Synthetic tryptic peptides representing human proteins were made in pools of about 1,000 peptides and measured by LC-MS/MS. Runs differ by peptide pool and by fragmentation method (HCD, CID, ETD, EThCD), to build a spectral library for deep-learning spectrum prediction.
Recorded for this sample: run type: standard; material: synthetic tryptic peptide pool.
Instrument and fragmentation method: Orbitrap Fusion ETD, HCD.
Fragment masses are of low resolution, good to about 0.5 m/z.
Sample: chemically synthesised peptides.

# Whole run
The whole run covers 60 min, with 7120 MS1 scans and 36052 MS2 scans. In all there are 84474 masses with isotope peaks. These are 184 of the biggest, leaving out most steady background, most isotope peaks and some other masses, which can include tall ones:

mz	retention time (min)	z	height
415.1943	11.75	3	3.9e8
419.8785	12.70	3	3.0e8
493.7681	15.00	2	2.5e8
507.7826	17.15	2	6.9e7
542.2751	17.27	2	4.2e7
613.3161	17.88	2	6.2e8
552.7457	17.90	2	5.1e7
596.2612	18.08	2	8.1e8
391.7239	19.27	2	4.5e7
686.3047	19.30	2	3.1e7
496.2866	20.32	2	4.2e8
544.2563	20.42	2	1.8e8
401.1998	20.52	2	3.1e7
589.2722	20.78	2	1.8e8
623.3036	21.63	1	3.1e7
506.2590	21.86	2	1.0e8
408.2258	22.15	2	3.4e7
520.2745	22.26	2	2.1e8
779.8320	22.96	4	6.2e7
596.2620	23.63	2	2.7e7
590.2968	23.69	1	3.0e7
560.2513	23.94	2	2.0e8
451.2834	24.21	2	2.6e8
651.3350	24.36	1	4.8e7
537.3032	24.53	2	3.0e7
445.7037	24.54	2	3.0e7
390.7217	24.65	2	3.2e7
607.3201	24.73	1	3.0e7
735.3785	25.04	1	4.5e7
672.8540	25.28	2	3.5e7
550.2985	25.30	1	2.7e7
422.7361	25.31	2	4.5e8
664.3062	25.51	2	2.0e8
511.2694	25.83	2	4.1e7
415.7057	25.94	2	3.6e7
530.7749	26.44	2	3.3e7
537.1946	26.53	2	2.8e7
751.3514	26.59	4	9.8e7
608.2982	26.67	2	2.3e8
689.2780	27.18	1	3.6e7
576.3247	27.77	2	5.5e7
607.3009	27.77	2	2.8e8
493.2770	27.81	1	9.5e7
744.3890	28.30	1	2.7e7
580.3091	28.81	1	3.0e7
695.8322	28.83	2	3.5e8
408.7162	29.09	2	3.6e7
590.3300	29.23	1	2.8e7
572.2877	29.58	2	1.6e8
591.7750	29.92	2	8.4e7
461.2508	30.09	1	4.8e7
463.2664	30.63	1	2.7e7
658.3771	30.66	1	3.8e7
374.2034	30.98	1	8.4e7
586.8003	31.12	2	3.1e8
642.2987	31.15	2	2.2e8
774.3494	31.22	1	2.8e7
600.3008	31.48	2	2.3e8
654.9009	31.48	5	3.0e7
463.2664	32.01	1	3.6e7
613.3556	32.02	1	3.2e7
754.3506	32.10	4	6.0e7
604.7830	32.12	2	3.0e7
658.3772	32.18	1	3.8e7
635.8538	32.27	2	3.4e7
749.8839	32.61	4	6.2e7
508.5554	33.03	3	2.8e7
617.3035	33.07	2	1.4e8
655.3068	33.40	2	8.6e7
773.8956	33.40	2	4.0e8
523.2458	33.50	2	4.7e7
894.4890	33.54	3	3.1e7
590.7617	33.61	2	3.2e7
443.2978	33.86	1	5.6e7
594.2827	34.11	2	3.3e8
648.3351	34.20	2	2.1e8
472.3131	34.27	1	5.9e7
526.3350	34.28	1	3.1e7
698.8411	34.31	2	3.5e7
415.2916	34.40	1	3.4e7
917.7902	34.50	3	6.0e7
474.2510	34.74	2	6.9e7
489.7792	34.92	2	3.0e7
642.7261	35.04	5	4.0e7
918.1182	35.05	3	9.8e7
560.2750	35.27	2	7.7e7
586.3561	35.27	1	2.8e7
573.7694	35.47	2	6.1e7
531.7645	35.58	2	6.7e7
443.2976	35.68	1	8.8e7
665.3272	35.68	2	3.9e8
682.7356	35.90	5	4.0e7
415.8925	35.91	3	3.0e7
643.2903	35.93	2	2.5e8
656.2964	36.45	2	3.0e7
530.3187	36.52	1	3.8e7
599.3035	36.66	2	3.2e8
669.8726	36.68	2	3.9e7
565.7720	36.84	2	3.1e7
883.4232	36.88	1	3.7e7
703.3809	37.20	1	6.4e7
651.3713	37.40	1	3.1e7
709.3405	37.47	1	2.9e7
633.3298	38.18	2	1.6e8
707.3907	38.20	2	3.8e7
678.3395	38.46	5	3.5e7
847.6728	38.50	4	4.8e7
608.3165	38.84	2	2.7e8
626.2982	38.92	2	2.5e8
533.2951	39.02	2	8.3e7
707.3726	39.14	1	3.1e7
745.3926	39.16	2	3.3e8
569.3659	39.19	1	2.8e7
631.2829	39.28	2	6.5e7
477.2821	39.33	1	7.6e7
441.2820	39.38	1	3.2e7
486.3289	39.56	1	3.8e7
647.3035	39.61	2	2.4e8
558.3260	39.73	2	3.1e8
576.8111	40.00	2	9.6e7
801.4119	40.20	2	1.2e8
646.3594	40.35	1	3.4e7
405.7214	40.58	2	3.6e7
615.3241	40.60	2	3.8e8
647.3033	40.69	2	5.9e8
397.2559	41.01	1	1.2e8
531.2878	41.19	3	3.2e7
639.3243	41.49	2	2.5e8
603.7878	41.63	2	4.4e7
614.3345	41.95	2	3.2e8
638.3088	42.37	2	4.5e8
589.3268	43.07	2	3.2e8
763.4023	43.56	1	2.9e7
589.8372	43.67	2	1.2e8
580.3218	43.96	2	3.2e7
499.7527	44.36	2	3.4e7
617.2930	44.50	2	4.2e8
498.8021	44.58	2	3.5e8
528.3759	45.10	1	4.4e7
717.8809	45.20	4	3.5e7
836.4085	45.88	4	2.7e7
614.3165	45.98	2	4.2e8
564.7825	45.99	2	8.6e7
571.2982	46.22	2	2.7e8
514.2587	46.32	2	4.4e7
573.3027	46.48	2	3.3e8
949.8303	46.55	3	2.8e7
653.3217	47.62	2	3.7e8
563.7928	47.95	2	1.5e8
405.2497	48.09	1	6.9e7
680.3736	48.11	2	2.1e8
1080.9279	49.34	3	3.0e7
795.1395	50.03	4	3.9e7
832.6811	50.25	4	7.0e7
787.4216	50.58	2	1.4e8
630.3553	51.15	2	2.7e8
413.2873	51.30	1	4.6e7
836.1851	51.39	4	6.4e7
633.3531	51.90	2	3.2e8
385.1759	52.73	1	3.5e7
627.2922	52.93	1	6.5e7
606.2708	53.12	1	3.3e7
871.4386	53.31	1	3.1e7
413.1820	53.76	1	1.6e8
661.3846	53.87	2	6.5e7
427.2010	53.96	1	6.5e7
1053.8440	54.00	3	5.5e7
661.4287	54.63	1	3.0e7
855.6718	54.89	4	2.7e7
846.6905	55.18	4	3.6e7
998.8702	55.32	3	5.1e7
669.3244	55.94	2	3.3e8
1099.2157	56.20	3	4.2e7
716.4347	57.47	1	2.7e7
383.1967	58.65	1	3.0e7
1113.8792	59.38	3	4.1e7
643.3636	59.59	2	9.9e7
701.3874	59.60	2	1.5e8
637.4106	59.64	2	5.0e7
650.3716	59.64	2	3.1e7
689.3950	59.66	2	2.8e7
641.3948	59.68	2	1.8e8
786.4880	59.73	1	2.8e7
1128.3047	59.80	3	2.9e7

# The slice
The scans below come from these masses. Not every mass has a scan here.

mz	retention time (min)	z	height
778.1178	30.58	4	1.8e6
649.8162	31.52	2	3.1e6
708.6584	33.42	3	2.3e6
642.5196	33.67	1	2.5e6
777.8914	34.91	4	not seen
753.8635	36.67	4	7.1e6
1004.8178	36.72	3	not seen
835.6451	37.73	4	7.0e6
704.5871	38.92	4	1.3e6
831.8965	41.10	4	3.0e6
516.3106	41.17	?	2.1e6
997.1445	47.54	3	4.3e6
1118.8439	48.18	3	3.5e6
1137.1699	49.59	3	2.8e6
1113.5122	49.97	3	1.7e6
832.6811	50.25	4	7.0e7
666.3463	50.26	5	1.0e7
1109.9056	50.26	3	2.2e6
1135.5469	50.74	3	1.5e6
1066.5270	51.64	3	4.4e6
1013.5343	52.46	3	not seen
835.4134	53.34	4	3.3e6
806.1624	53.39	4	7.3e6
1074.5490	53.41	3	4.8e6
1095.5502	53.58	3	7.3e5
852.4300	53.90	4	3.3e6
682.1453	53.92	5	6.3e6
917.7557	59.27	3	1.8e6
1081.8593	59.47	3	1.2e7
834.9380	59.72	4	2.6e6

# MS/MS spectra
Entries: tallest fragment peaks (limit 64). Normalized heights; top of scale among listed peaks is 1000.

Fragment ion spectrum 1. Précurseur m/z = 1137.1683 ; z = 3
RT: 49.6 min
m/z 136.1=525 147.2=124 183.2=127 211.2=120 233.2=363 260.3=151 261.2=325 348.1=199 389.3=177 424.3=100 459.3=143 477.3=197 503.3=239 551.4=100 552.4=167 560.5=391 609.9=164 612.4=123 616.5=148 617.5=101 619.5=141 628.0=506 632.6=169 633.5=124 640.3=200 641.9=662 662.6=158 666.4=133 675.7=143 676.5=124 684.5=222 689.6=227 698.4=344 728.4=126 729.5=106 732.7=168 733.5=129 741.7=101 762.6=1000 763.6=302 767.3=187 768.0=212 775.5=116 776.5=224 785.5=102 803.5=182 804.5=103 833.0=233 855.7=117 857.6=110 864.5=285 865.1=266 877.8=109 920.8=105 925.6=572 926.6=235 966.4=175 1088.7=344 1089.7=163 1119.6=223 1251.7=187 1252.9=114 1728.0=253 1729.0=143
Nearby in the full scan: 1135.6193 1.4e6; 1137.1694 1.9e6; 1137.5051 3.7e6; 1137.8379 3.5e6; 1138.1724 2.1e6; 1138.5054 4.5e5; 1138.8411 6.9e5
Matched peaks:
mz,ion
147.2,y1 +K
260.3,y2 +I
389.3,y3 +E
552.4,y4 +Y
762.6,y6 +PI
925.6,y7 +Y
1088.7,y8 +Y
1251.7,y9 +Y
1728.0,y13
864.5,y13++
424.3,b4
728.4,b7 +C[Carbamidomethyl]GS
857.6,b8 +E
1119.6,b10 +M[Oxidation]D
560.5,b10++
641.9,b11++ +Y
698.4,b12++ +L
785.5,b14++ +SS
776.5,b14-H2O++
833.0,b15-H2O++
136.1,Y immonium
763.6,y6 iso1
926.6,y7 iso1
1089.7,y8 iso1
1252.9,y9 iso1
1729.0,y13 iso1
Suggested sequence: ASQHC[Carbamidomethyl]GSEM[Oxidation]DYLSSLPYSEYYYPIYEIK
Probability: 99%

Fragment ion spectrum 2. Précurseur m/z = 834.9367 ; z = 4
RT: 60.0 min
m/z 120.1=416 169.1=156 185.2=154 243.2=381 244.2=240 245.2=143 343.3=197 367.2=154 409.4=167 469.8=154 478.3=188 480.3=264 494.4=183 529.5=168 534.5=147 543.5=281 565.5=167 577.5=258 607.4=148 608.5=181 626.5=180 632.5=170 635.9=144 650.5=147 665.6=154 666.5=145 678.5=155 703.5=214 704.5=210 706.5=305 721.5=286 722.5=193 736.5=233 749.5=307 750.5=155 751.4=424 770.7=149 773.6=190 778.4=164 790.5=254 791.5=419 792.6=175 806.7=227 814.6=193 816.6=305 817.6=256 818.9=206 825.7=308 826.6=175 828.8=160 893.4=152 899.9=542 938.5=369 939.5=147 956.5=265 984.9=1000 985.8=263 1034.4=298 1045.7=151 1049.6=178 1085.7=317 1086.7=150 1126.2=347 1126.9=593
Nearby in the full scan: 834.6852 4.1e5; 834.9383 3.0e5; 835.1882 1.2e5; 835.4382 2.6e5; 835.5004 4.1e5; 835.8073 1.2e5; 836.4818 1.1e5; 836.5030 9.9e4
Matched peaks:
mz,ion
665.6,y5
736.5,y6 +A
1049.6,y9 +EAL
899.9,y16++
984.9,y18++ +GL
1034.4,y19++ +V
1126.2,y21++ +PS
751.4,y21+++
367.2,b3 +NDH
480.3,b4 +L
577.5,b5 +P
678.5,b6 +T
791.5,b7 +I
938.5,b8 +F
469.8,b8++
1085.7,b9 +M[Oxidation]
543.5,b9++
773.6,b7-H2O
650.5,y11++ or a6
120.1,F immonium
792.6,b7 iso1
939.5,b8 iso1
1086.7,b9 iso1
Suggested sequence: NDHLPTIFM[Oxidation]PSVGLGTVIQHIEALANFTQR isolated at M+1
Probability: 95%

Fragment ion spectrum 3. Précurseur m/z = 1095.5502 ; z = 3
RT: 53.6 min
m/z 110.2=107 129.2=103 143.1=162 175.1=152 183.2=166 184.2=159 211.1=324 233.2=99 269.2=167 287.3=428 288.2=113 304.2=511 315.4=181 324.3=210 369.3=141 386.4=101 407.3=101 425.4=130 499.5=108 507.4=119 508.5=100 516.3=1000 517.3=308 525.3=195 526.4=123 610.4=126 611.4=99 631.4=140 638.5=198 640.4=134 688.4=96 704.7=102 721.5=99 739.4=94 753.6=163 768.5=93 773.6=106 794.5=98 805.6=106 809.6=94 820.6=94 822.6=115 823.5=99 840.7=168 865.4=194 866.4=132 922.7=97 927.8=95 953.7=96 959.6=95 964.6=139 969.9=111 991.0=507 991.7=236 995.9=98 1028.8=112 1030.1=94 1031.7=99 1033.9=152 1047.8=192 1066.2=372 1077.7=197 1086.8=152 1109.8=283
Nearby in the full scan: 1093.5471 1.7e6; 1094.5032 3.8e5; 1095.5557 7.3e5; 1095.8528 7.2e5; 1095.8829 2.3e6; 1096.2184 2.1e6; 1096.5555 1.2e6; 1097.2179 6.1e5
Matched peaks:
mz,ion
175.1,y1 +R
304.2,y2 +E
516.3,y4 +PD
631.4,y5 +D
794.5,y6 +Y
865.4,y7 +A
964.6,y8 +V
773.6,y13++
953.7,y16++ +C[Carbamidomethyl]LS
1066.2,y18++ +PQ
1109.8,y19++ +S
991.0,y26+++
315.4,b4
525.3,b6 +PL
638.5,b7 +L
739.4,b8 +T
840.7,b9 +T
507.4,b6-H2O
721.5,b8-H2O
822.6,b9-H2O
610.4,a7
287.3,a4 or y2-NH3
110.2,H immonium
517.3,y4 iso1
866.4,y7 iso1
Suggested sequence: GSGIPLLTTNLSPQC[Carbamidomethyl]LSLLHAM[Oxidation]VAYDPDER
Probability: 99%

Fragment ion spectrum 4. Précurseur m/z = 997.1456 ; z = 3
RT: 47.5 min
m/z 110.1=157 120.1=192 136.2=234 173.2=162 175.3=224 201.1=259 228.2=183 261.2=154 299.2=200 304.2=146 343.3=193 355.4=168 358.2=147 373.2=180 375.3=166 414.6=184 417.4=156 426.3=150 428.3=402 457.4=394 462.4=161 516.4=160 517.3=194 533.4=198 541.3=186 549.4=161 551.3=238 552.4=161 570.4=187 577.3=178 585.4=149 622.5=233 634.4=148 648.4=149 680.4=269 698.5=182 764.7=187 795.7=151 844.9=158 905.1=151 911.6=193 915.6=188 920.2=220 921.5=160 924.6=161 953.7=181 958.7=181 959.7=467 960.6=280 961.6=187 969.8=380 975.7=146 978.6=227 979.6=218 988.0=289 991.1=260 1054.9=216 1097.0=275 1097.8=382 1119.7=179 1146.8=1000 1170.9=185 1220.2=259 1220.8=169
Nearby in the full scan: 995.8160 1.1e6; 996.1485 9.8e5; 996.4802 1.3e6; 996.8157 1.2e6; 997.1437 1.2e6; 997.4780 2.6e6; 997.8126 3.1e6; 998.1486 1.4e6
Matched peaks:
mz,ion
175.3,y1 +R
304.2,y2 +E
417.4,y3 +L
516.4,y4 +V
959.7,y8
1119.7,y9 +C[Carbamidomethyl]
969.8,y17++
1054.9,y19++ +LG
1097.8,y20++ +S
1146.8,y21++ +P
1220.2,y22++ +F
551.3,b6
698.5,b7 +F
228.2,b3-H2O
299.2,b4-H2O
462.4,b5-H2O
533.4,b6-H2O
680.4,b7-H2O
978.6,y27+++ or b10-NH3
110.1,H immonium
120.1,F immonium
136.2,Y immonium
960.6,y8 iso1
Suggested sequence: GTSAYAFPSLGPVALAEHTC[Carbamidomethyl]PC[Carbamidomethyl]GEVLER
Probability: 90%

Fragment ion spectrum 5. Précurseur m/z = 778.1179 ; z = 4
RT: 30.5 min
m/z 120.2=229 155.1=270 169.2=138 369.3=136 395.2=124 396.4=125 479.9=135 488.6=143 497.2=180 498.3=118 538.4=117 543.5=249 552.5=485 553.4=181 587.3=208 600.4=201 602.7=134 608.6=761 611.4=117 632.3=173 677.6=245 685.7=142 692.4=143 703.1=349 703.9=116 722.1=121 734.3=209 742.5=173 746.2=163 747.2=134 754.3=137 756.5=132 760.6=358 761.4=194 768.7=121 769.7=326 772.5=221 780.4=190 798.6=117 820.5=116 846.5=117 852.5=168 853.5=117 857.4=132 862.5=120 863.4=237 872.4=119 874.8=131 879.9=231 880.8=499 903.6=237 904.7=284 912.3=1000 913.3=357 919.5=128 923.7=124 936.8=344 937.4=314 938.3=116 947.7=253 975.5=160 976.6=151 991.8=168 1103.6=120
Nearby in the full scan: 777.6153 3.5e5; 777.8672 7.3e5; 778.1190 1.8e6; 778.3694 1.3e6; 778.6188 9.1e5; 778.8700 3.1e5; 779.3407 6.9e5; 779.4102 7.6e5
Matched peaks:
mz,ion
852.5,y9
742.5,y15++
863.4,y17++ +NQ
912.3,y18++ +P
947.7,y19++ +A
632.3,y19+++
862.5,b6
975.5,b7 +L
1103.6,b8 +Q
552.5,b8++
608.6,y18+++ or b9++
853.5,y9 iso1
Suggested sequence: QYLHC[Carbamidomethyl]C[Carbamidomethyl]LQIAPNQEGM[Oxidation]VQAGGQGHGLAR
Probability: 90%

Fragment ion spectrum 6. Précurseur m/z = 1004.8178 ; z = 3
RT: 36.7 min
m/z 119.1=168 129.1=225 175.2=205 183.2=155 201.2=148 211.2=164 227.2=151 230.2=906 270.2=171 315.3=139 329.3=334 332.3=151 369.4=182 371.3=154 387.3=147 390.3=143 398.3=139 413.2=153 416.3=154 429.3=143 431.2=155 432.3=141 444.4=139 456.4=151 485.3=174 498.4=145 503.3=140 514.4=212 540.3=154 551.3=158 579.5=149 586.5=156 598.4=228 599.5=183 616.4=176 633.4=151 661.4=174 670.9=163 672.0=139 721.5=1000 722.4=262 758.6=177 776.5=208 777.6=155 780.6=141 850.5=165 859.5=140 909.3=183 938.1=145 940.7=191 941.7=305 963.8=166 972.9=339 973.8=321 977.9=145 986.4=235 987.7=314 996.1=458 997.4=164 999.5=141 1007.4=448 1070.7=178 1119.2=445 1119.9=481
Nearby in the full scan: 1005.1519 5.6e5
Matched peaks:
mz,ion
175.2,y1 +R
413.2,y3 +TH
721.5,y6 +PPN
850.5,y7 +E
780.6,y13++
909.3,y16++ +EAG
1070.7,y19++ +EPP
1119.2,y20++ +P
230.2,b2 +TQ
329.3,b3 +V
416.3,b4 +S
503.3,b5 +S
616.4,b6 +L
398.3,b4-H2O
485.3,b5-H2O
598.4,b6-H2O
722.4,y6 iso1
Suggested sequence: TQVSSLC[Carbamidomethyl]PEPPEAGVSHLC[Carbamidomethyl]LEPPNTHR
Probability: 99%

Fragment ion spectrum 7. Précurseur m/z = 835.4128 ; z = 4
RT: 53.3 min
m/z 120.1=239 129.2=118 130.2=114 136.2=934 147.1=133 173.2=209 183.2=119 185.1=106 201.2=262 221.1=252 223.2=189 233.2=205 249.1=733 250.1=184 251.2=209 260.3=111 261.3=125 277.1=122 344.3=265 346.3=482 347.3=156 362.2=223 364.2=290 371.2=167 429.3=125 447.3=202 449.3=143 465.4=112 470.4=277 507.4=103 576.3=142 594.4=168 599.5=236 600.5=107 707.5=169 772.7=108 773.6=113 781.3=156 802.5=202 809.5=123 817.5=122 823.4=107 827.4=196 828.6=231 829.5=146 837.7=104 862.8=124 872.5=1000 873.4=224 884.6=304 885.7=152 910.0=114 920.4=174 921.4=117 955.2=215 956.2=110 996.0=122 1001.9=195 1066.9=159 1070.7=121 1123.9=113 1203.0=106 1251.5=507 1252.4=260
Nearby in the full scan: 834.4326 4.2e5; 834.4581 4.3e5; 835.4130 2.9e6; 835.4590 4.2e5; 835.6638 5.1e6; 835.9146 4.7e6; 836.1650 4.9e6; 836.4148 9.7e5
Matched peaks:
mz,ion
147.1,y1 +K
260.3,y2 +L
470.4,y4 +PL
599.5,y5 +E
884.6,y8 +GLD
1070.7,y9 +W
862.8,y14++
920.4,y15++ +D
872.5,y22+++
251.2,b2 +SY
364.2,b3 +L
465.4,b4 +T
1066.9,b18++
129.2,y1-H2O
809.5,y7-H2O
346.3,b3-H2O
447.3,b4-H2O
594.4,b5-H2O
707.5,b6-H2O
223.2,a2
233.2,b2-H2O or b4++
1001.9,y16++ or b17++
120.1,F immonium
136.2,Y immonium
600.5,y5 iso1
885.7,y8 iso1
Suggested sequence: SYLTFLPSADEIYDC[Carbamidomethyl]KVEHWGLDEPLLK
Probability: 99%

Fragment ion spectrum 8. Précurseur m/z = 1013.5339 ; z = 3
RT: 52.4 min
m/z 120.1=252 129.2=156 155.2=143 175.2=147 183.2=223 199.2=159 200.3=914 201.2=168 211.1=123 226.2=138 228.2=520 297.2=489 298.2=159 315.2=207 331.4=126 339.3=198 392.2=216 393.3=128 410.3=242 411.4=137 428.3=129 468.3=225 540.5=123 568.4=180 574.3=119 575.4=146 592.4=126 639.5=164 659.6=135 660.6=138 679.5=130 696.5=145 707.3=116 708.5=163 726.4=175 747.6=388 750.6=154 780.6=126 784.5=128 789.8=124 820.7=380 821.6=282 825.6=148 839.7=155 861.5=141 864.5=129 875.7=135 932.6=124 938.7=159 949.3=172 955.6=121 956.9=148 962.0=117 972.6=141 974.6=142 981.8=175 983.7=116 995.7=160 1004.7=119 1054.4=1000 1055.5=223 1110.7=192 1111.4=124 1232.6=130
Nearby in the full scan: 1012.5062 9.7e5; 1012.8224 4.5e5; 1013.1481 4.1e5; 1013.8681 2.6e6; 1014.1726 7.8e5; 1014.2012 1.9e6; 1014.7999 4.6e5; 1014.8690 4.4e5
Matched peaks:
mz,ion
331.4,y3 +LAK
747.6,y7
861.5,y8 +N
974.6,y9 +L
820.7,y15++
949.3,y17++ +QE
1054.4,y19++ +PL
1110.7,y20++ +L
1232.6,y22++ +ED
228.2,b2 +NI
315.2,b3 +S
428.3,b4 +L
575.4,b5 +F
932.6,b8 +EDL
129.2,y1-H2O
211.1,b2-NH3
200.3,a2 or y2-H2O
297.2,b3-H2O or y5++
410.3,b4-H2O or b7++
120.1,F immonium
Suggested sequence: NISLFEDLPLQEPQSPQKLNPGFDLAK
Probability: 99%

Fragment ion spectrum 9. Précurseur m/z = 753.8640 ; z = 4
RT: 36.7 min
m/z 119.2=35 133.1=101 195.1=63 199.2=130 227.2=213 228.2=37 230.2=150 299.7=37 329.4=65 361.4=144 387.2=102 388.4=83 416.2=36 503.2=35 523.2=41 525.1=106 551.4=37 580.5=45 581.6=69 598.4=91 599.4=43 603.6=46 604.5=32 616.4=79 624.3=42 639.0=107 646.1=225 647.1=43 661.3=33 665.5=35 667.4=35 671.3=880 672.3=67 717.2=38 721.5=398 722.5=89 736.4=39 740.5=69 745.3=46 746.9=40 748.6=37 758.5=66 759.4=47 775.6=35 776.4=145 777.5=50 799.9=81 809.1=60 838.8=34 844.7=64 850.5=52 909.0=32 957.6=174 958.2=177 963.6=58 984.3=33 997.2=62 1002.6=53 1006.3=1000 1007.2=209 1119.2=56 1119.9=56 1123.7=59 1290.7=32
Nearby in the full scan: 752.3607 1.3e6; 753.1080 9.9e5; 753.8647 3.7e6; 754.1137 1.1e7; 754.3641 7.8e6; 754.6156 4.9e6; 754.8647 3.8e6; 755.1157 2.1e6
The same neutral mass as scan 6, in a different charge state and at about the same time. Shared peaks include scan 6's b3, b4, b5, b6, y6, y7, y16++ and y20++.
Matched peaks:
mz,ion
624.3,y5
721.5,y6 +P
361.4,y6++
850.5,y7 +E
963.6,y8 +L
1123.7,y9 +C[Carbamidomethyl]
809.1,y14++
844.7,y15++ +A
909.0,y16++ +E
957.6,y17++ +P
639.0,y17+++
1006.3,y18++ +P
671.3,y18+++
1119.2,y20++ +PE
230.2,b2 +TQ
329.4,b3 +V
416.2,b4 +S
503.2,b5 +S
616.4,b6 +L
776.4,b7 +C[Carbamidomethyl]
1002.6,b9 +PE
598.4,b6-H2O
758.5,b7-H2O
799.9,y21+++ or y14-H2O++
722.5,y6 iso1
777.5,b7 iso1
Suggested sequence: TQVSSLC[Carbamidomethyl]PEPPEAGVSHLC[Carbamidomethyl]LEPPNTHR
Probability: 99%

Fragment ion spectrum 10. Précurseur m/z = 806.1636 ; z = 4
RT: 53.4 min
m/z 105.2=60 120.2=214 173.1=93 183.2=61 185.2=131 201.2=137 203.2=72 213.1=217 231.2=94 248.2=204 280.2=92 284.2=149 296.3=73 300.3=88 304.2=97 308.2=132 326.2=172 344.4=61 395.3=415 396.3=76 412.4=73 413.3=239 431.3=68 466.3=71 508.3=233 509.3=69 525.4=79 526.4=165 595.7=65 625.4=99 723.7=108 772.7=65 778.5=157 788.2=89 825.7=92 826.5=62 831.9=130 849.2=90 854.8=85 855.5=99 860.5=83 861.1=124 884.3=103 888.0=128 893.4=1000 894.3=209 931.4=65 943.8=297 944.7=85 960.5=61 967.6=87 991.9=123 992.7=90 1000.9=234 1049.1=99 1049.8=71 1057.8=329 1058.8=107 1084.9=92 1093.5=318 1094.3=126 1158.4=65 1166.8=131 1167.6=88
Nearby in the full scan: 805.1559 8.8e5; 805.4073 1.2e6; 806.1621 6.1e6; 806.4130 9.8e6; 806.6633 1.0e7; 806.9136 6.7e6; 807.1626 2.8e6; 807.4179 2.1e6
Matched peaks:
mz,ion
284.2,y2 +HK
412.4,y3 +Q
525.4,y4 +L
967.6,y8
893.4,y15++
595.7,y15+++
943.8,y16++ +T
1000.9,y17++ +N
1057.8,y18++ +N
1093.5,y19++ +A
1166.8,y20++ +F
860.5,y22+++ +SC[Carbamidomethyl]
931.4,y24+++ +LV
960.5,y25+++ +S
231.2,b2 +ET
344.4,b3 +L
431.3,b4 +S
395.3,y3-NH3
508.3,y4-NH3
213.1,b2-H2O
326.2,b3-H2O
526.4,b5-H2O
625.4,b6-H2O
203.2,a2
120.2,F immonium
396.3,y3-NH3 iso1
509.3,y4-NH3 iso1
Suggested sequence: ETLSLVSC[Carbamidomethyl]FANNTPLEHLDLSQNLLQHK
Probability: 99%

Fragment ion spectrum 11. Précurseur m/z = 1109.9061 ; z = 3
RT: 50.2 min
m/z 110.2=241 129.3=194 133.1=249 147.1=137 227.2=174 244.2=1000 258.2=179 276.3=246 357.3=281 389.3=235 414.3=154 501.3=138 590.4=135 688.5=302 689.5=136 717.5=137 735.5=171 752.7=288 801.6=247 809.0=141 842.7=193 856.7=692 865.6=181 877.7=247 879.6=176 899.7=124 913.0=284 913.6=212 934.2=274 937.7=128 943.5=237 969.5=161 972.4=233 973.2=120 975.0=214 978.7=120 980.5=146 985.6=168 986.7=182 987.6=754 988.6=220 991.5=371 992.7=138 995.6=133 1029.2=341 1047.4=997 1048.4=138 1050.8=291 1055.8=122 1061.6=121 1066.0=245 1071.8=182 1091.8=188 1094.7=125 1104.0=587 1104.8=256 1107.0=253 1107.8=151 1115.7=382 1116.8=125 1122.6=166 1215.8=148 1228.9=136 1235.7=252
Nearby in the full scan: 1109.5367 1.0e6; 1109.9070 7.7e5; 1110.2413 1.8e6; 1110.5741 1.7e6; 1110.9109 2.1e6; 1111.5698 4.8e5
Matched peaks:
mz,ion
147.1,y1 +K
276.3,y2 +E
389.3,y3 +L
688.5,y6 +GNQ
801.6,y7 +I
987.6,y9 +GE
1115.7,y10 +K
1228.9,y11 +I
752.7,y13++ +FQ
809.0,y14++ +I
877.7,y15++ +H
934.2,y16++ +L
1047.4,y18++ +PE
1215.8,y21++ +SHL
991.5,y26+++
1029.2,y27+++ +L
244.2,b2 +DQ
357.3,b3 +L
414.3,b4 +G
501.3,b5 +S
735.5,b7 +SF
985.6,b9 +YS
1122.6,b10 +H
1235.7,b11 +L
856.7,b15++
913.0,b16++ +I
986.7,b17++ +F
1050.8,b18++ +Q
1061.6,b28+++
129.3,y1-H2O
258.2,y2-H2O
227.2,b2-NH3
717.5,b7-H2O
110.2,H immonium
689.5,y6 iso1
988.6,y9 iso1
1116.8,y10 iso1
Suggested sequence: DQLGSSFYSHLPELHIFQIKGEIGNQLEK
Probability: 99%

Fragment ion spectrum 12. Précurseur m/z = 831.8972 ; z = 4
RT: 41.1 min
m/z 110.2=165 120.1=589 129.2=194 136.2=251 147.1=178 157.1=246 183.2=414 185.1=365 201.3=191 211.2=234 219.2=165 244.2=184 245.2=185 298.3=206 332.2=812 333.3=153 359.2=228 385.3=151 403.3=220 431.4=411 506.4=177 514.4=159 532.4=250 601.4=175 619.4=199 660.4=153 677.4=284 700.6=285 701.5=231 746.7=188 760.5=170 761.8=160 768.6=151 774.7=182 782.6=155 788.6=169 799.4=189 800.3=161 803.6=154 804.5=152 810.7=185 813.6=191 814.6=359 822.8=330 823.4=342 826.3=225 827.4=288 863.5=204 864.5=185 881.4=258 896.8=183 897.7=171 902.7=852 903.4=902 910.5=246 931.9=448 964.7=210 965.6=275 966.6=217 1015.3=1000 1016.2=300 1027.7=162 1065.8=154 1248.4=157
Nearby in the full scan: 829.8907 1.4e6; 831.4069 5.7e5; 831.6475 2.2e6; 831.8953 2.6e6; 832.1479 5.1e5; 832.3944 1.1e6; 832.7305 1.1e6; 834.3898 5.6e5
Matched peaks:
mz,ion
359.2,y3 +PSR
506.4,y4 +F
700.6,y6 +GH
863.5,y7 +Y
964.7,y8 +T
1015.3,y18++
677.4,y18+++
803.6,y21+++ +MTM[Oxidation]
1248.4,y22++ +S
902.7,y24+++ +PI
931.9,y25+++ +S
185.1,b2 +SP
332.2,b3 +F
431.4,b4 +V
532.4,b5 +T
619.4,b6 +S
244.2,y2-H2O
245.2,y2-NH3
514.4,b5-H2O
601.4,b6-H2O
157.1,a2 or y1-H2O
827.4,p-H2O++++
110.2,H immonium
120.1,F immonium
136.2,Y immonium
Suggested sequence: SPFVTSPISMTM[Oxidation]PPHGSLQGYQTYGHFPSR isolated at M+1
Probability: 55%
Lower-ranked matches: SPFVTSPISM[Oxidation]TMPPHGSLQGYQTYGHFPSR isolated at M+1 40%
The site of the modification is ambiguous.

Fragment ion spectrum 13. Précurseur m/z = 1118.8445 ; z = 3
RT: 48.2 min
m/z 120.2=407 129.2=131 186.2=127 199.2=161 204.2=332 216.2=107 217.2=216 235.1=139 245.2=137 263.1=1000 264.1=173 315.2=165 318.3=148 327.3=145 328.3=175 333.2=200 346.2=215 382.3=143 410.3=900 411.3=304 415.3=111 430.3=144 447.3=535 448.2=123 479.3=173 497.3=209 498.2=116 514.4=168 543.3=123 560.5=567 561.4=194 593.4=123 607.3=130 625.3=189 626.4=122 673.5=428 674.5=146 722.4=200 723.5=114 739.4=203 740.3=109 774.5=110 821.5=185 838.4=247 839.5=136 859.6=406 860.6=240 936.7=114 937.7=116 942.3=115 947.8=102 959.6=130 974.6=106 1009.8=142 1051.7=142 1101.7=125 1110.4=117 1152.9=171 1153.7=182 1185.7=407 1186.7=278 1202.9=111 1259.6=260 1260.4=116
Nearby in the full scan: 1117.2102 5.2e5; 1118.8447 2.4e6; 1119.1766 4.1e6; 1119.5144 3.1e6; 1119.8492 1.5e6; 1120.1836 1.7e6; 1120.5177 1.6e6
Matched peaks:
mz,ion
204.2,y2 +GK
333.2,y3 +E
447.3,y4 +N
560.5,y5 +L
673.5,y6 +L
859.6,y7 +W
974.6,y8 +D
1185.7,y10 +PN
593.4,y10++
1152.9,y20++
263.1,b2 +M[Oxidation]D
410.3,b3 +F
497.3,b4 +S
625.3,b5 +Q
739.4,b6 +N
838.4,b7 +V
1051.7,b9 +NV
129.2,y1-H2O
315.2,y3-H2O
543.3,y5-NH3
245.2,b2-H2O
479.3,b4-H2O
607.3,b5-H2O
722.4,b6-NH3
235.1,a2
382.3,a3
430.3,y4-NH3 or y7++
120.2,F immonium
411.3,b3 iso1
448.2,y4 iso1
561.4,y5 iso1
674.5,y6 iso1
723.5,b6-NH3 iso1
740.3,b6 iso1
839.5,b7 iso1
860.6,y7 iso1
1186.7,y10 iso1
Suggested sequence: M[Oxidation]DFSQNVNVSSLSGHNYLC[Carbamidomethyl]PNDWLLNEGK
Probability: 99%

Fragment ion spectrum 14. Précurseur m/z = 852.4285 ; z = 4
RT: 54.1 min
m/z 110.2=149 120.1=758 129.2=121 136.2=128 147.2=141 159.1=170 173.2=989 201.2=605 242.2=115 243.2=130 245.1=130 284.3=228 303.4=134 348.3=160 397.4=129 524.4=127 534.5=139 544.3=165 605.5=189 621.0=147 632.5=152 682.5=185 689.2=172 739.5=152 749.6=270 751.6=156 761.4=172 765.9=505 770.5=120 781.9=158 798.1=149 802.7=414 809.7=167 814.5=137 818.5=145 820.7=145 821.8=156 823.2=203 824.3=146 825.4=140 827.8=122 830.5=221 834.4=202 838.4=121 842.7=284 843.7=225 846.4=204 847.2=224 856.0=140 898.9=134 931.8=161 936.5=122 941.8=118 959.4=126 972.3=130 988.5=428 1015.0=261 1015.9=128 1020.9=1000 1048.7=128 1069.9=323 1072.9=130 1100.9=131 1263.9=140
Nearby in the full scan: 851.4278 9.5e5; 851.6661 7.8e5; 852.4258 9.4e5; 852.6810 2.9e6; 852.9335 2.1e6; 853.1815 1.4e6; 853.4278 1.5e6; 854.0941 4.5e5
Matched peaks:
mz,ion
147.2,y1 +K
284.3,y2 +H
397.4,y3 +L
534.5,y4 +H
605.5,y5 +A
303.4,y5++
818.5,y7 +NV
524.4,y9++ +TQ
1263.9,y11 +TD
632.5,y11++
689.2,y12++ +I
846.4,y14++ +EW
931.8,y23+++
988.5,y25+++ +GL
1020.9,y26+++ +P
201.2,b2 +SI
348.3,b3 +F
1072.9,b18++
129.2,y1-H2O
173.2,a2
1069.9,y18++ or y27+++
110.2,H immonium
120.1,F immonium
159.1,W immonium
Suggested sequence: SIFPGLFEIHQGNFQEWITDTQNVAHLHK
Probability: 99%

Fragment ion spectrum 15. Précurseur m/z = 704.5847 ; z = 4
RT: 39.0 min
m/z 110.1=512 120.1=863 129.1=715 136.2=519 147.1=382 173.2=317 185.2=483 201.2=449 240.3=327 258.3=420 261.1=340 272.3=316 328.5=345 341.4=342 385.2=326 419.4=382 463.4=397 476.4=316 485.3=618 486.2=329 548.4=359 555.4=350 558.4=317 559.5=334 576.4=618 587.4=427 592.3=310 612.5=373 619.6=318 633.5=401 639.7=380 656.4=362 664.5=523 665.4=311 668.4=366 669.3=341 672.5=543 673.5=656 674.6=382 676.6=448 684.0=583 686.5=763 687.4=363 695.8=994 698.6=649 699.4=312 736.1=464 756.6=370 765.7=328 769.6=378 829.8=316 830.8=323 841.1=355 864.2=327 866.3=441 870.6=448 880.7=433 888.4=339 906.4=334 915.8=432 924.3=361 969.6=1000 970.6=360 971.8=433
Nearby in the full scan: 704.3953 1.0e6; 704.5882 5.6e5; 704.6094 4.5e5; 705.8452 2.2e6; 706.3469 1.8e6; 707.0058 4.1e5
Matched peaks:
mz,ion
147.1,y1 +K
736.1,y13++
656.4,b7
769.6,b8 +L
765.7,b16++
673.5,y5 or b14++
924.3,y17++ or b19++
969.6,y8 or b10
110.1,H immonium
120.1,F immonium
136.2,Y immonium
Suggested sequence: PGGSYGHLSIGTMSPSLGFPAQM[Oxidation]NHQK
Probability: 85%
Lower-ranked matches: none of these 15%

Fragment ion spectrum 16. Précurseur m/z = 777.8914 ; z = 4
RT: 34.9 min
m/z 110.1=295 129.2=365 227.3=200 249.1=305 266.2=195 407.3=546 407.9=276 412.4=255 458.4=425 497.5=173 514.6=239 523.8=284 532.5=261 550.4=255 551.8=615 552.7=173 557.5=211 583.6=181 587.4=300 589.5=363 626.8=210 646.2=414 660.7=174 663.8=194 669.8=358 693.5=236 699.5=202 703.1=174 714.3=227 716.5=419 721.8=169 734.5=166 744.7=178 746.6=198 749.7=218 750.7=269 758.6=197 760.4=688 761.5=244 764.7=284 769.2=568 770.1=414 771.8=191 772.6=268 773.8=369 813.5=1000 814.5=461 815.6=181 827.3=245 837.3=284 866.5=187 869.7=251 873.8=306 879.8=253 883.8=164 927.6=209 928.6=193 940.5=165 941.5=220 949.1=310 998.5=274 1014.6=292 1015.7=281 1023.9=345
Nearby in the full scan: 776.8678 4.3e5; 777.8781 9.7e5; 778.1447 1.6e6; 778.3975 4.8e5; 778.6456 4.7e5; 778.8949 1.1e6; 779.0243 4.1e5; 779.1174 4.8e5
Matched peaks:
mz,ion
458.4,y3 +PWR
587.4,y4 +E
716.5,y5 +E
813.5,y6 +P
927.6,y7 +N
1014.6,y8 +S
1023.9,y18++
266.2,b2 +QH
532.5,b10++
699.5,y5-NH3 or b20+++
773.8,p-H2O++++
110.1,H immonium
814.5,y6 iso1
Suggested sequence: QHTSLPLSKAPENEHLLGAASNPEEPWR
Probability: 90%

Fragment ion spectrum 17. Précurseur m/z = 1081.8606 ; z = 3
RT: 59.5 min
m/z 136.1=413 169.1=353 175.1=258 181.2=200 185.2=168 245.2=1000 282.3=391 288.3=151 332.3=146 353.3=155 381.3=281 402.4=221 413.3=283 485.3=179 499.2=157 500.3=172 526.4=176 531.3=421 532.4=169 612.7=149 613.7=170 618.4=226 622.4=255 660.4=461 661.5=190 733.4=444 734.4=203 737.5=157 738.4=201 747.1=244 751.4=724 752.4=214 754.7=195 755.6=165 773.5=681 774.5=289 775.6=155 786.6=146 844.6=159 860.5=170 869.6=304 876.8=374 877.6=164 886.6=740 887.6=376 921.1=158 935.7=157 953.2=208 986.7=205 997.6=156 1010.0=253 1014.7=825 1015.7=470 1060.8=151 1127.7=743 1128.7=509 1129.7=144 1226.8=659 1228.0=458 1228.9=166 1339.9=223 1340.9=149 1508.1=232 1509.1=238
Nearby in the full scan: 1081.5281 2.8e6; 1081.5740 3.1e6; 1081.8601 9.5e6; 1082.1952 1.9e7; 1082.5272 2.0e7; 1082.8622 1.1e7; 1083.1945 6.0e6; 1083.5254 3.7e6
Matched peaks:
mz,ion
175.1,y1 +R
288.3,y2 +I
402.4,y3 +N
531.3,y4 +E
660.4,y5 +E
773.5,y6 +L
886.6,y7 +I
1014.7,y8 +Q
1127.7,y9 +L
1226.8,y10 +V
1339.9,y11 +I
1508.1,y13 +PA
754.7,y13++
876.8,y15++ +PM[Oxidation]
751.4,b7
747.1,b14++
953.2,b18++
997.6,y8-NH3
618.4,b6-H2O
733.4,b7-H2O
786.6,b15-H2O++
136.1,Y immonium
532.4,y4 iso1
661.5,y5 iso1
734.4,b7-H2O iso1
752.4,b7 iso1
774.5,y6 iso1
887.6,y7 iso1
1015.7,y8 iso1
1128.7,y9 iso1
1228.0,y10 iso1
1340.9,y11 iso1
1509.1,y13 iso1
Suggested sequence: EHGPNTDPSGSYYSPM[Oxidation]PAIVLQILEENIR
Probability: 99%

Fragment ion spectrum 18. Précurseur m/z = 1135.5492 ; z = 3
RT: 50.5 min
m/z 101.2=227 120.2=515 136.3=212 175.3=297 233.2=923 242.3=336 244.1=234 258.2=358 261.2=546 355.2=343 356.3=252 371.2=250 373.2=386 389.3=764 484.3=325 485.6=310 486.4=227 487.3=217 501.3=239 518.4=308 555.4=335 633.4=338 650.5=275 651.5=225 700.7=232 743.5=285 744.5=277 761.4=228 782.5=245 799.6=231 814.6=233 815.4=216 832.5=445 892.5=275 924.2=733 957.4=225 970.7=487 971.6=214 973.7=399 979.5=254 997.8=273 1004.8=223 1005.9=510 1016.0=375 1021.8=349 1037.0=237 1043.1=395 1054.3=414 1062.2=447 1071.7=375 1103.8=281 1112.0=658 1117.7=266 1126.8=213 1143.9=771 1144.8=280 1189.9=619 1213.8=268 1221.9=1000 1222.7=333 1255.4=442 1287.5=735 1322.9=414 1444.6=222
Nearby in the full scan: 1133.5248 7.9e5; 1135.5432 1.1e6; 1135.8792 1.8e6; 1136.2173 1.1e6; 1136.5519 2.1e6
Matched peaks:
mz,ion
175.3,y1 +R
743.5,y6
970.7,y8 +AR
924.2,y16++
1005.9,y17++ +Y
1062.2,y18++ +L
1143.9,y19++ +Y
1221.9,y21++ +GV
1287.5,y22++ +M
1322.9,y23++ +A
1444.6,y25++ +DQ
261.2,b2 +FL
389.3,b3 +Q
518.4,b4 +E
633.4,b5 +D
761.4,b6 +Q
832.5,b7 +A
371.2,b3-H2O
501.3,b4-NH3
814.6,b7-H2O
799.6,b14-H2O++
233.2,a2
244.1,y4++ or b2-NH3
120.2,F immonium
136.3,Y immonium
971.6,y8 iso1
Suggested sequence: FLQEDQAMGVYLYGELM[Oxidation]VSEDARQQQLAR
Probability: 98%

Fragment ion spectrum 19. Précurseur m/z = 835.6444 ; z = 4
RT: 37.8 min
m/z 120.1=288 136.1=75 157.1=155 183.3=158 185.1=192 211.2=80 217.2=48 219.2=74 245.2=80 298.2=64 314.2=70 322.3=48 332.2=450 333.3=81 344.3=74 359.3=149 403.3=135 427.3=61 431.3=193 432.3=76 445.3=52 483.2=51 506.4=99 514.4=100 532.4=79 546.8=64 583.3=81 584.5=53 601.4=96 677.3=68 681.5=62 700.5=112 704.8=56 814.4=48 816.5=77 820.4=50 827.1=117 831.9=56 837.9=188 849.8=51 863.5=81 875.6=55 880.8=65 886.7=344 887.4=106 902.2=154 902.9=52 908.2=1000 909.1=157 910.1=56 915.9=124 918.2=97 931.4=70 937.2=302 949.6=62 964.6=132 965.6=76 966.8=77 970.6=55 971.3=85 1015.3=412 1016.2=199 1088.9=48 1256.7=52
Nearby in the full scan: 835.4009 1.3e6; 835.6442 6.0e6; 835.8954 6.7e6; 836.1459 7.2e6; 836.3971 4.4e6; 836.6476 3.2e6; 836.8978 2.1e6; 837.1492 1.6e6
Matched peaks:
mz,ion
359.3,y3 +PSR
506.4,y4 +F
322.3,y5++ +H
700.5,y6 +G
863.5,y7 +Y
964.6,y8 +T
546.8,y9++ +Q
918.2,y16++
966.8,y17++ +P
1015.3,y18++ +P
1088.9,y19++ +M[Oxidation]
837.9,y22+++ +SM[Oxidation]T
908.2,y24+++ +PI
937.2,y25+++ +S
185.1,b2 +SP
332.2,b3 +F
431.3,b4 +V
532.4,b5 +T
314.2,b3-H2O
514.4,b5-H2O
601.4,b6-H2O
403.3,a4
157.1,a2 or y1-H2O
120.1,F immonium
136.1,Y immonium
965.6,y8 iso1
Suggested sequence: SPFVTSPISM[Oxidation]TM[Oxidation]PPHGSLQGYQTYGHFPSR
Probability: 99%

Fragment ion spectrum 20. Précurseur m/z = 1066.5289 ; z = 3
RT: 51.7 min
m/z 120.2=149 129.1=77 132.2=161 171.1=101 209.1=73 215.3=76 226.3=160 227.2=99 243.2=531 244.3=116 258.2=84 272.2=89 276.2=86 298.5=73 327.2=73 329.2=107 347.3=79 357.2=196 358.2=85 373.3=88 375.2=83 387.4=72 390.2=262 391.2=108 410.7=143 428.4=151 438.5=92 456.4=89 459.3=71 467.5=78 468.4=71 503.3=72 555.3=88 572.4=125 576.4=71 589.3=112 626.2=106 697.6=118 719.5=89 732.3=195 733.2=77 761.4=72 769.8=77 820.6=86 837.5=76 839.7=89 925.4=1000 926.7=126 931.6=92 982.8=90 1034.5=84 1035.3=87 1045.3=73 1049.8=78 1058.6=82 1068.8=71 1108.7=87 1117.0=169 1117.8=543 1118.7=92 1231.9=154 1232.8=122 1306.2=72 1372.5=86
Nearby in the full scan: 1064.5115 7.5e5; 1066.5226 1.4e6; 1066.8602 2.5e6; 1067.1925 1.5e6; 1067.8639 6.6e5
Matched peaks:
mz,ion
375.2,y6++
820.6,y7 +A
410.7,y7++
467.5,y8++ +I
576.4,y10++ +FA
626.2,y11++ +V
925.4,y17++
982.8,y18++ +D
1068.8,y20++ +AT
1117.0,y21++ +P
1231.9,y23++ +TQ
243.2,b2 +NQ
390.2,b3 +F
589.3,b5 +QA
837.5,b7 +FT
373.3,b3-NH3
572.4,b5-NH3
719.5,b6-NH3
215.3,a2
1034.5,a9
732.3,y13++ or y6-NH3
120.2,F immonium
Suggested sequence: NQFQAFTQPATDGLSEPDVFAIAPFRSSR
Probability: 99%

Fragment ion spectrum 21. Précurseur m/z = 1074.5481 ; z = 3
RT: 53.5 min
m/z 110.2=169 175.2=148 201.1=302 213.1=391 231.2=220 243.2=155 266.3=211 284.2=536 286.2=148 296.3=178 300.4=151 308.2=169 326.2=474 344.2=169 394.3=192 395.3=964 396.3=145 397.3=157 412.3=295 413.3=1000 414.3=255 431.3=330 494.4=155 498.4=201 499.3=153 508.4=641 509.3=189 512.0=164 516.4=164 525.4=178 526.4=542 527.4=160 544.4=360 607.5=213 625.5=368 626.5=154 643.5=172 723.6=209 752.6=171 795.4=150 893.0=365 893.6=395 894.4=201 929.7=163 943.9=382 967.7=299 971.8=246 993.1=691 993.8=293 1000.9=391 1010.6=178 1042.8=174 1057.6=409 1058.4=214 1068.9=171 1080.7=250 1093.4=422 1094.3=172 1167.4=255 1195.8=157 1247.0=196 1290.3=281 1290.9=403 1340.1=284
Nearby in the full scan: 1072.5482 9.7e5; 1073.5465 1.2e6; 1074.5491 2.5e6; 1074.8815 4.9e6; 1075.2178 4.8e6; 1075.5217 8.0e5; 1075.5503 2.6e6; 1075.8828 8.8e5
The same neutral mass as scan 10, at another charge and at about the same time. Shared peaks include that scan's y3, y4, y8, y15++, y16++, y17++, y18++ and y19++.
Matched peaks:
mz,ion
284.2,y2 +HK
412.3,y3 +Q
525.4,y4 +L
752.6,y6 +NL
967.7,y8 +SQ
1080.7,y9 +L
1195.8,y10 +D
893.0,y15++
943.9,y16++ +T
1000.9,y17++ +N
1057.6,y18++ +N
1093.4,y19++ +A
1247.0,y21++ +C[Carbamidomethyl]F
1290.3,y22++ +S
231.2,b2 +ET
344.2,b3 +L
431.3,b4 +S
544.4,b5 +L
643.5,b6 +V
266.3,y2-H2O
394.3,y3-H2O
395.3,y3-NH3
508.4,y4-NH3
213.1,b2-H2O
326.2,b3-H2O
413.3,b4-H2O
526.4,b5-H2O
625.5,b6-H2O
516.4,a5
1340.1,y23++ or b24-H2O++
1068.9,p-H2O+++
110.2,H immonium
396.3,y3-NH3 iso1
414.3,b4-H2O iso1
509.3,y4-NH3 iso1
527.4,b5-H2O iso1
626.5,b6-H2O iso1
Suggested sequence: ETLSLVSC[Carbamidomethyl]FANNTPLEHLDLSQNLLQHK
Probability: 99%

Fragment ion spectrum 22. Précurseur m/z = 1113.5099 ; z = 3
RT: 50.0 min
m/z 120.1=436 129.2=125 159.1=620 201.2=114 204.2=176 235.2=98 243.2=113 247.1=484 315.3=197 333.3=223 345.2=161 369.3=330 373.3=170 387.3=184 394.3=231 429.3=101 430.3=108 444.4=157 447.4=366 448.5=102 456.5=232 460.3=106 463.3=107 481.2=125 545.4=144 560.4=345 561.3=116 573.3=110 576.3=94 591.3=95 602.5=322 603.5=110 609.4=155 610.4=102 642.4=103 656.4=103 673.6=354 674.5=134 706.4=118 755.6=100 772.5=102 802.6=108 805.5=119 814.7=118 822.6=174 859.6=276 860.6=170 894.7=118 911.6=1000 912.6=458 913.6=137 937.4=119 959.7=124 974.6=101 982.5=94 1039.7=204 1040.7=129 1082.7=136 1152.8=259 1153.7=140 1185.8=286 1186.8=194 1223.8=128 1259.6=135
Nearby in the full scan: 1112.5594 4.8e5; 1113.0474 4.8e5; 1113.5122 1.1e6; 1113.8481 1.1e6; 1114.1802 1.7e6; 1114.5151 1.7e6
Against scan 13, this peptide measures about 16.00 Da lighter. Shared peaks include that scan's y3, y4, y5, y6, y7, y8, y10 and y20++. Shifted by that mass: scan 13's b2 to 247.1, b3 to 394.3, b4 to 481.2, b5 to 609.4.
Matched peaks:
mz,ion
204.2,y2 +GK
333.3,y3 +E
447.4,y4 +N
560.4,y5 +L
673.6,y6 +L
859.6,y7 +W
974.6,y8 +D
1185.8,y10 +PN
937.4,y15++
1152.8,y20++
247.1,b2 +MD
394.3,b3 +F
481.2,b4 +S
609.4,b5 +Q
802.6,b15++
129.2,y1-H2O
315.3,y3-H2O
429.3,y4-H2O
656.4,y6-NH3
463.3,b4-H2O
591.3,b5-H2O
706.4,b6-NH3
430.3,y4-NH3 or y7++
120.1,F immonium
159.1,W immonium
448.5,y4 iso1
561.3,y5 iso1
674.5,y6 iso1
860.6,y7 iso1
1186.8,y10 iso1
Suggested sequence: MDFSQNVNVSSLSGHNYLC[Carbamidomethyl]PNDWLLNEGK
Probability: 99%

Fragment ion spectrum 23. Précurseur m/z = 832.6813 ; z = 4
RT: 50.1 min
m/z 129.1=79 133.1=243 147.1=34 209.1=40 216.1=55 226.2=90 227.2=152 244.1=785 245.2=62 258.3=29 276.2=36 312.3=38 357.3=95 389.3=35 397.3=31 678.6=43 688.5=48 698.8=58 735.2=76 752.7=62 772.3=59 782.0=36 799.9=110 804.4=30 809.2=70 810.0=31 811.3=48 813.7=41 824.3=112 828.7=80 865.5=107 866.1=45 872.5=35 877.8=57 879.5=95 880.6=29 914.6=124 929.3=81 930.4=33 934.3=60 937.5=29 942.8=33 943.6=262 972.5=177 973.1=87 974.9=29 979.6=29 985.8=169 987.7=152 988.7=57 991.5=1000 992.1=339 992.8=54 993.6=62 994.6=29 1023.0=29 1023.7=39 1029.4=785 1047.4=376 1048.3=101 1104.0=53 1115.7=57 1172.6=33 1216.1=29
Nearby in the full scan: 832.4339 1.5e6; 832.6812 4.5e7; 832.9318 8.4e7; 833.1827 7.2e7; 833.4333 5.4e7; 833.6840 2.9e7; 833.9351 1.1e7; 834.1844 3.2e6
The same neutral mass as scan 11, at another charge and at about the same time. The peaks in common include that scan's y9, y10, y13++, y14++, y15++, y16++, y18++ and y26+++.
Matched peaks:
mz,ion
147.1,y1 +K
276.2,y2 +E
389.3,y3 +L
688.5,y6 +GNQ
987.7,y9 +GEI
1115.7,y10 +K
752.7,y13++ +FQI
809.2,y14++ +I
877.8,y15++ +H
934.3,y16++ +L
1047.4,y18++ +PE
1104.0,y19++ +L
865.5,y22+++ +YSH
914.6,y23+++ +F
943.6,y24+++ +S
972.5,y25+++ +S
991.5,y26+++ +G
244.1,b2 +DQ
357.3,b3 +L
129.1,y1-H2O
258.3,y2-H2O
226.2,b2-H2O
227.2,b2-NH3
397.3,b4-NH3
216.1,a2
988.7,y9 iso1
Suggested sequence: DQLGSSFYSHLPELHIFQIKGEIGNQLEK
Probability: 99%

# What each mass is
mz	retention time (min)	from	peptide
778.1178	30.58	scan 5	QYLHC[Carbamidomethyl]C[Carbamidomethyl]LQIAPNQEGM[Oxidation]VQAGGQGHGLAR
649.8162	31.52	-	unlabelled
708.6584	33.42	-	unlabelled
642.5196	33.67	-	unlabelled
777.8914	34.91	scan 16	QHTSLPLSKAPENEHLLGAASNPEEPWR
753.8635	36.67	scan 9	TQVSSLC[Carbamidomethyl]PEPPEAGVSHLC[Carbamidomethyl]LEPPNTHR
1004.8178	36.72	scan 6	TQVSSLC[Carbamidomethyl]PEPPEAGVSHLC[Carbamidomethyl]LEPPNTHR
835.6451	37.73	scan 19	SPFVTSPISM[Oxidation]TM[Oxidation]PPHGSLQGYQTYGHFPSR
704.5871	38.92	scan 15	PGGSYGHLSIGTMSPSLGFPAQM[Oxidation]NHQK
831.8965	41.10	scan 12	SPFVTSPISMTM[Oxidation]PPHGSLQGYQTYGHFPSR isolated at M+1 (site uncertain)
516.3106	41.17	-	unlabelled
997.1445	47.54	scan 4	GTSAYAFPSLGPVALAEHTC[Carbamidomethyl]PC[Carbamidomethyl]GEVLER
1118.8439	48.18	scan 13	M[Oxidation]DFSQNVNVSSLSGHNYLC[Carbamidomethyl]PNDWLLNEGK
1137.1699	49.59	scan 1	ASQHC[Carbamidomethyl]GSEM[Oxidation]DYLSSLPYSEYYYPIYEIK
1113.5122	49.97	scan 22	MDFSQNVNVSSLSGHNYLC[Carbamidomethyl]PNDWLLNEGK
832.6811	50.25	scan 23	DQLGSSFYSHLPELHIFQIKGEIGNQLEK
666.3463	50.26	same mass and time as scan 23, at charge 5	DQLGSSFYSHLPELHIFQIKGEIGNQLEK
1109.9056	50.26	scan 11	DQLGSSFYSHLPELHIFQIKGEIGNQLEK
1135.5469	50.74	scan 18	FLQEDQAMGVYLYGELM[Oxidation]VSEDARQQQLAR
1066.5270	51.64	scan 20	NQFQAFTQPATDGLSEPDVFAIAPFRSSR
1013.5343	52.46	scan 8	NISLFEDLPLQEPQSPQKLNPGFDLAK
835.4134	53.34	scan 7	SYLTFLPSADEIYDC[Carbamidomethyl]KVEHWGLDEPLLK
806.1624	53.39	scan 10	ETLSLVSC[Carbamidomethyl]FANNTPLEHLDLSQNLLQHK
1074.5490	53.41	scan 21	ETLSLVSC[Carbamidomethyl]FANNTPLEHLDLSQNLLQHK
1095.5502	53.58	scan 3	GSGIPLLTTNLSPQC[Carbamidomethyl]LSLLHAM[Oxidation]VAYDPDER
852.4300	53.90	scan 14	SIFPGLFEIHQGNFQEWITDTQNVAHLHK
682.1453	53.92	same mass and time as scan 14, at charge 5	SIFPGLFEIHQGNFQEWITDTQNVAHLHK
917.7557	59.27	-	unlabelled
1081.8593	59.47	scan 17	EHGPNTDPSGSYYSPM[Oxidation]PAIVLQILEENIR
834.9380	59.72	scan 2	NDHLPTIFM[Oxidation]PSVGLGTVIQHIEALANFTQR isolated at M+1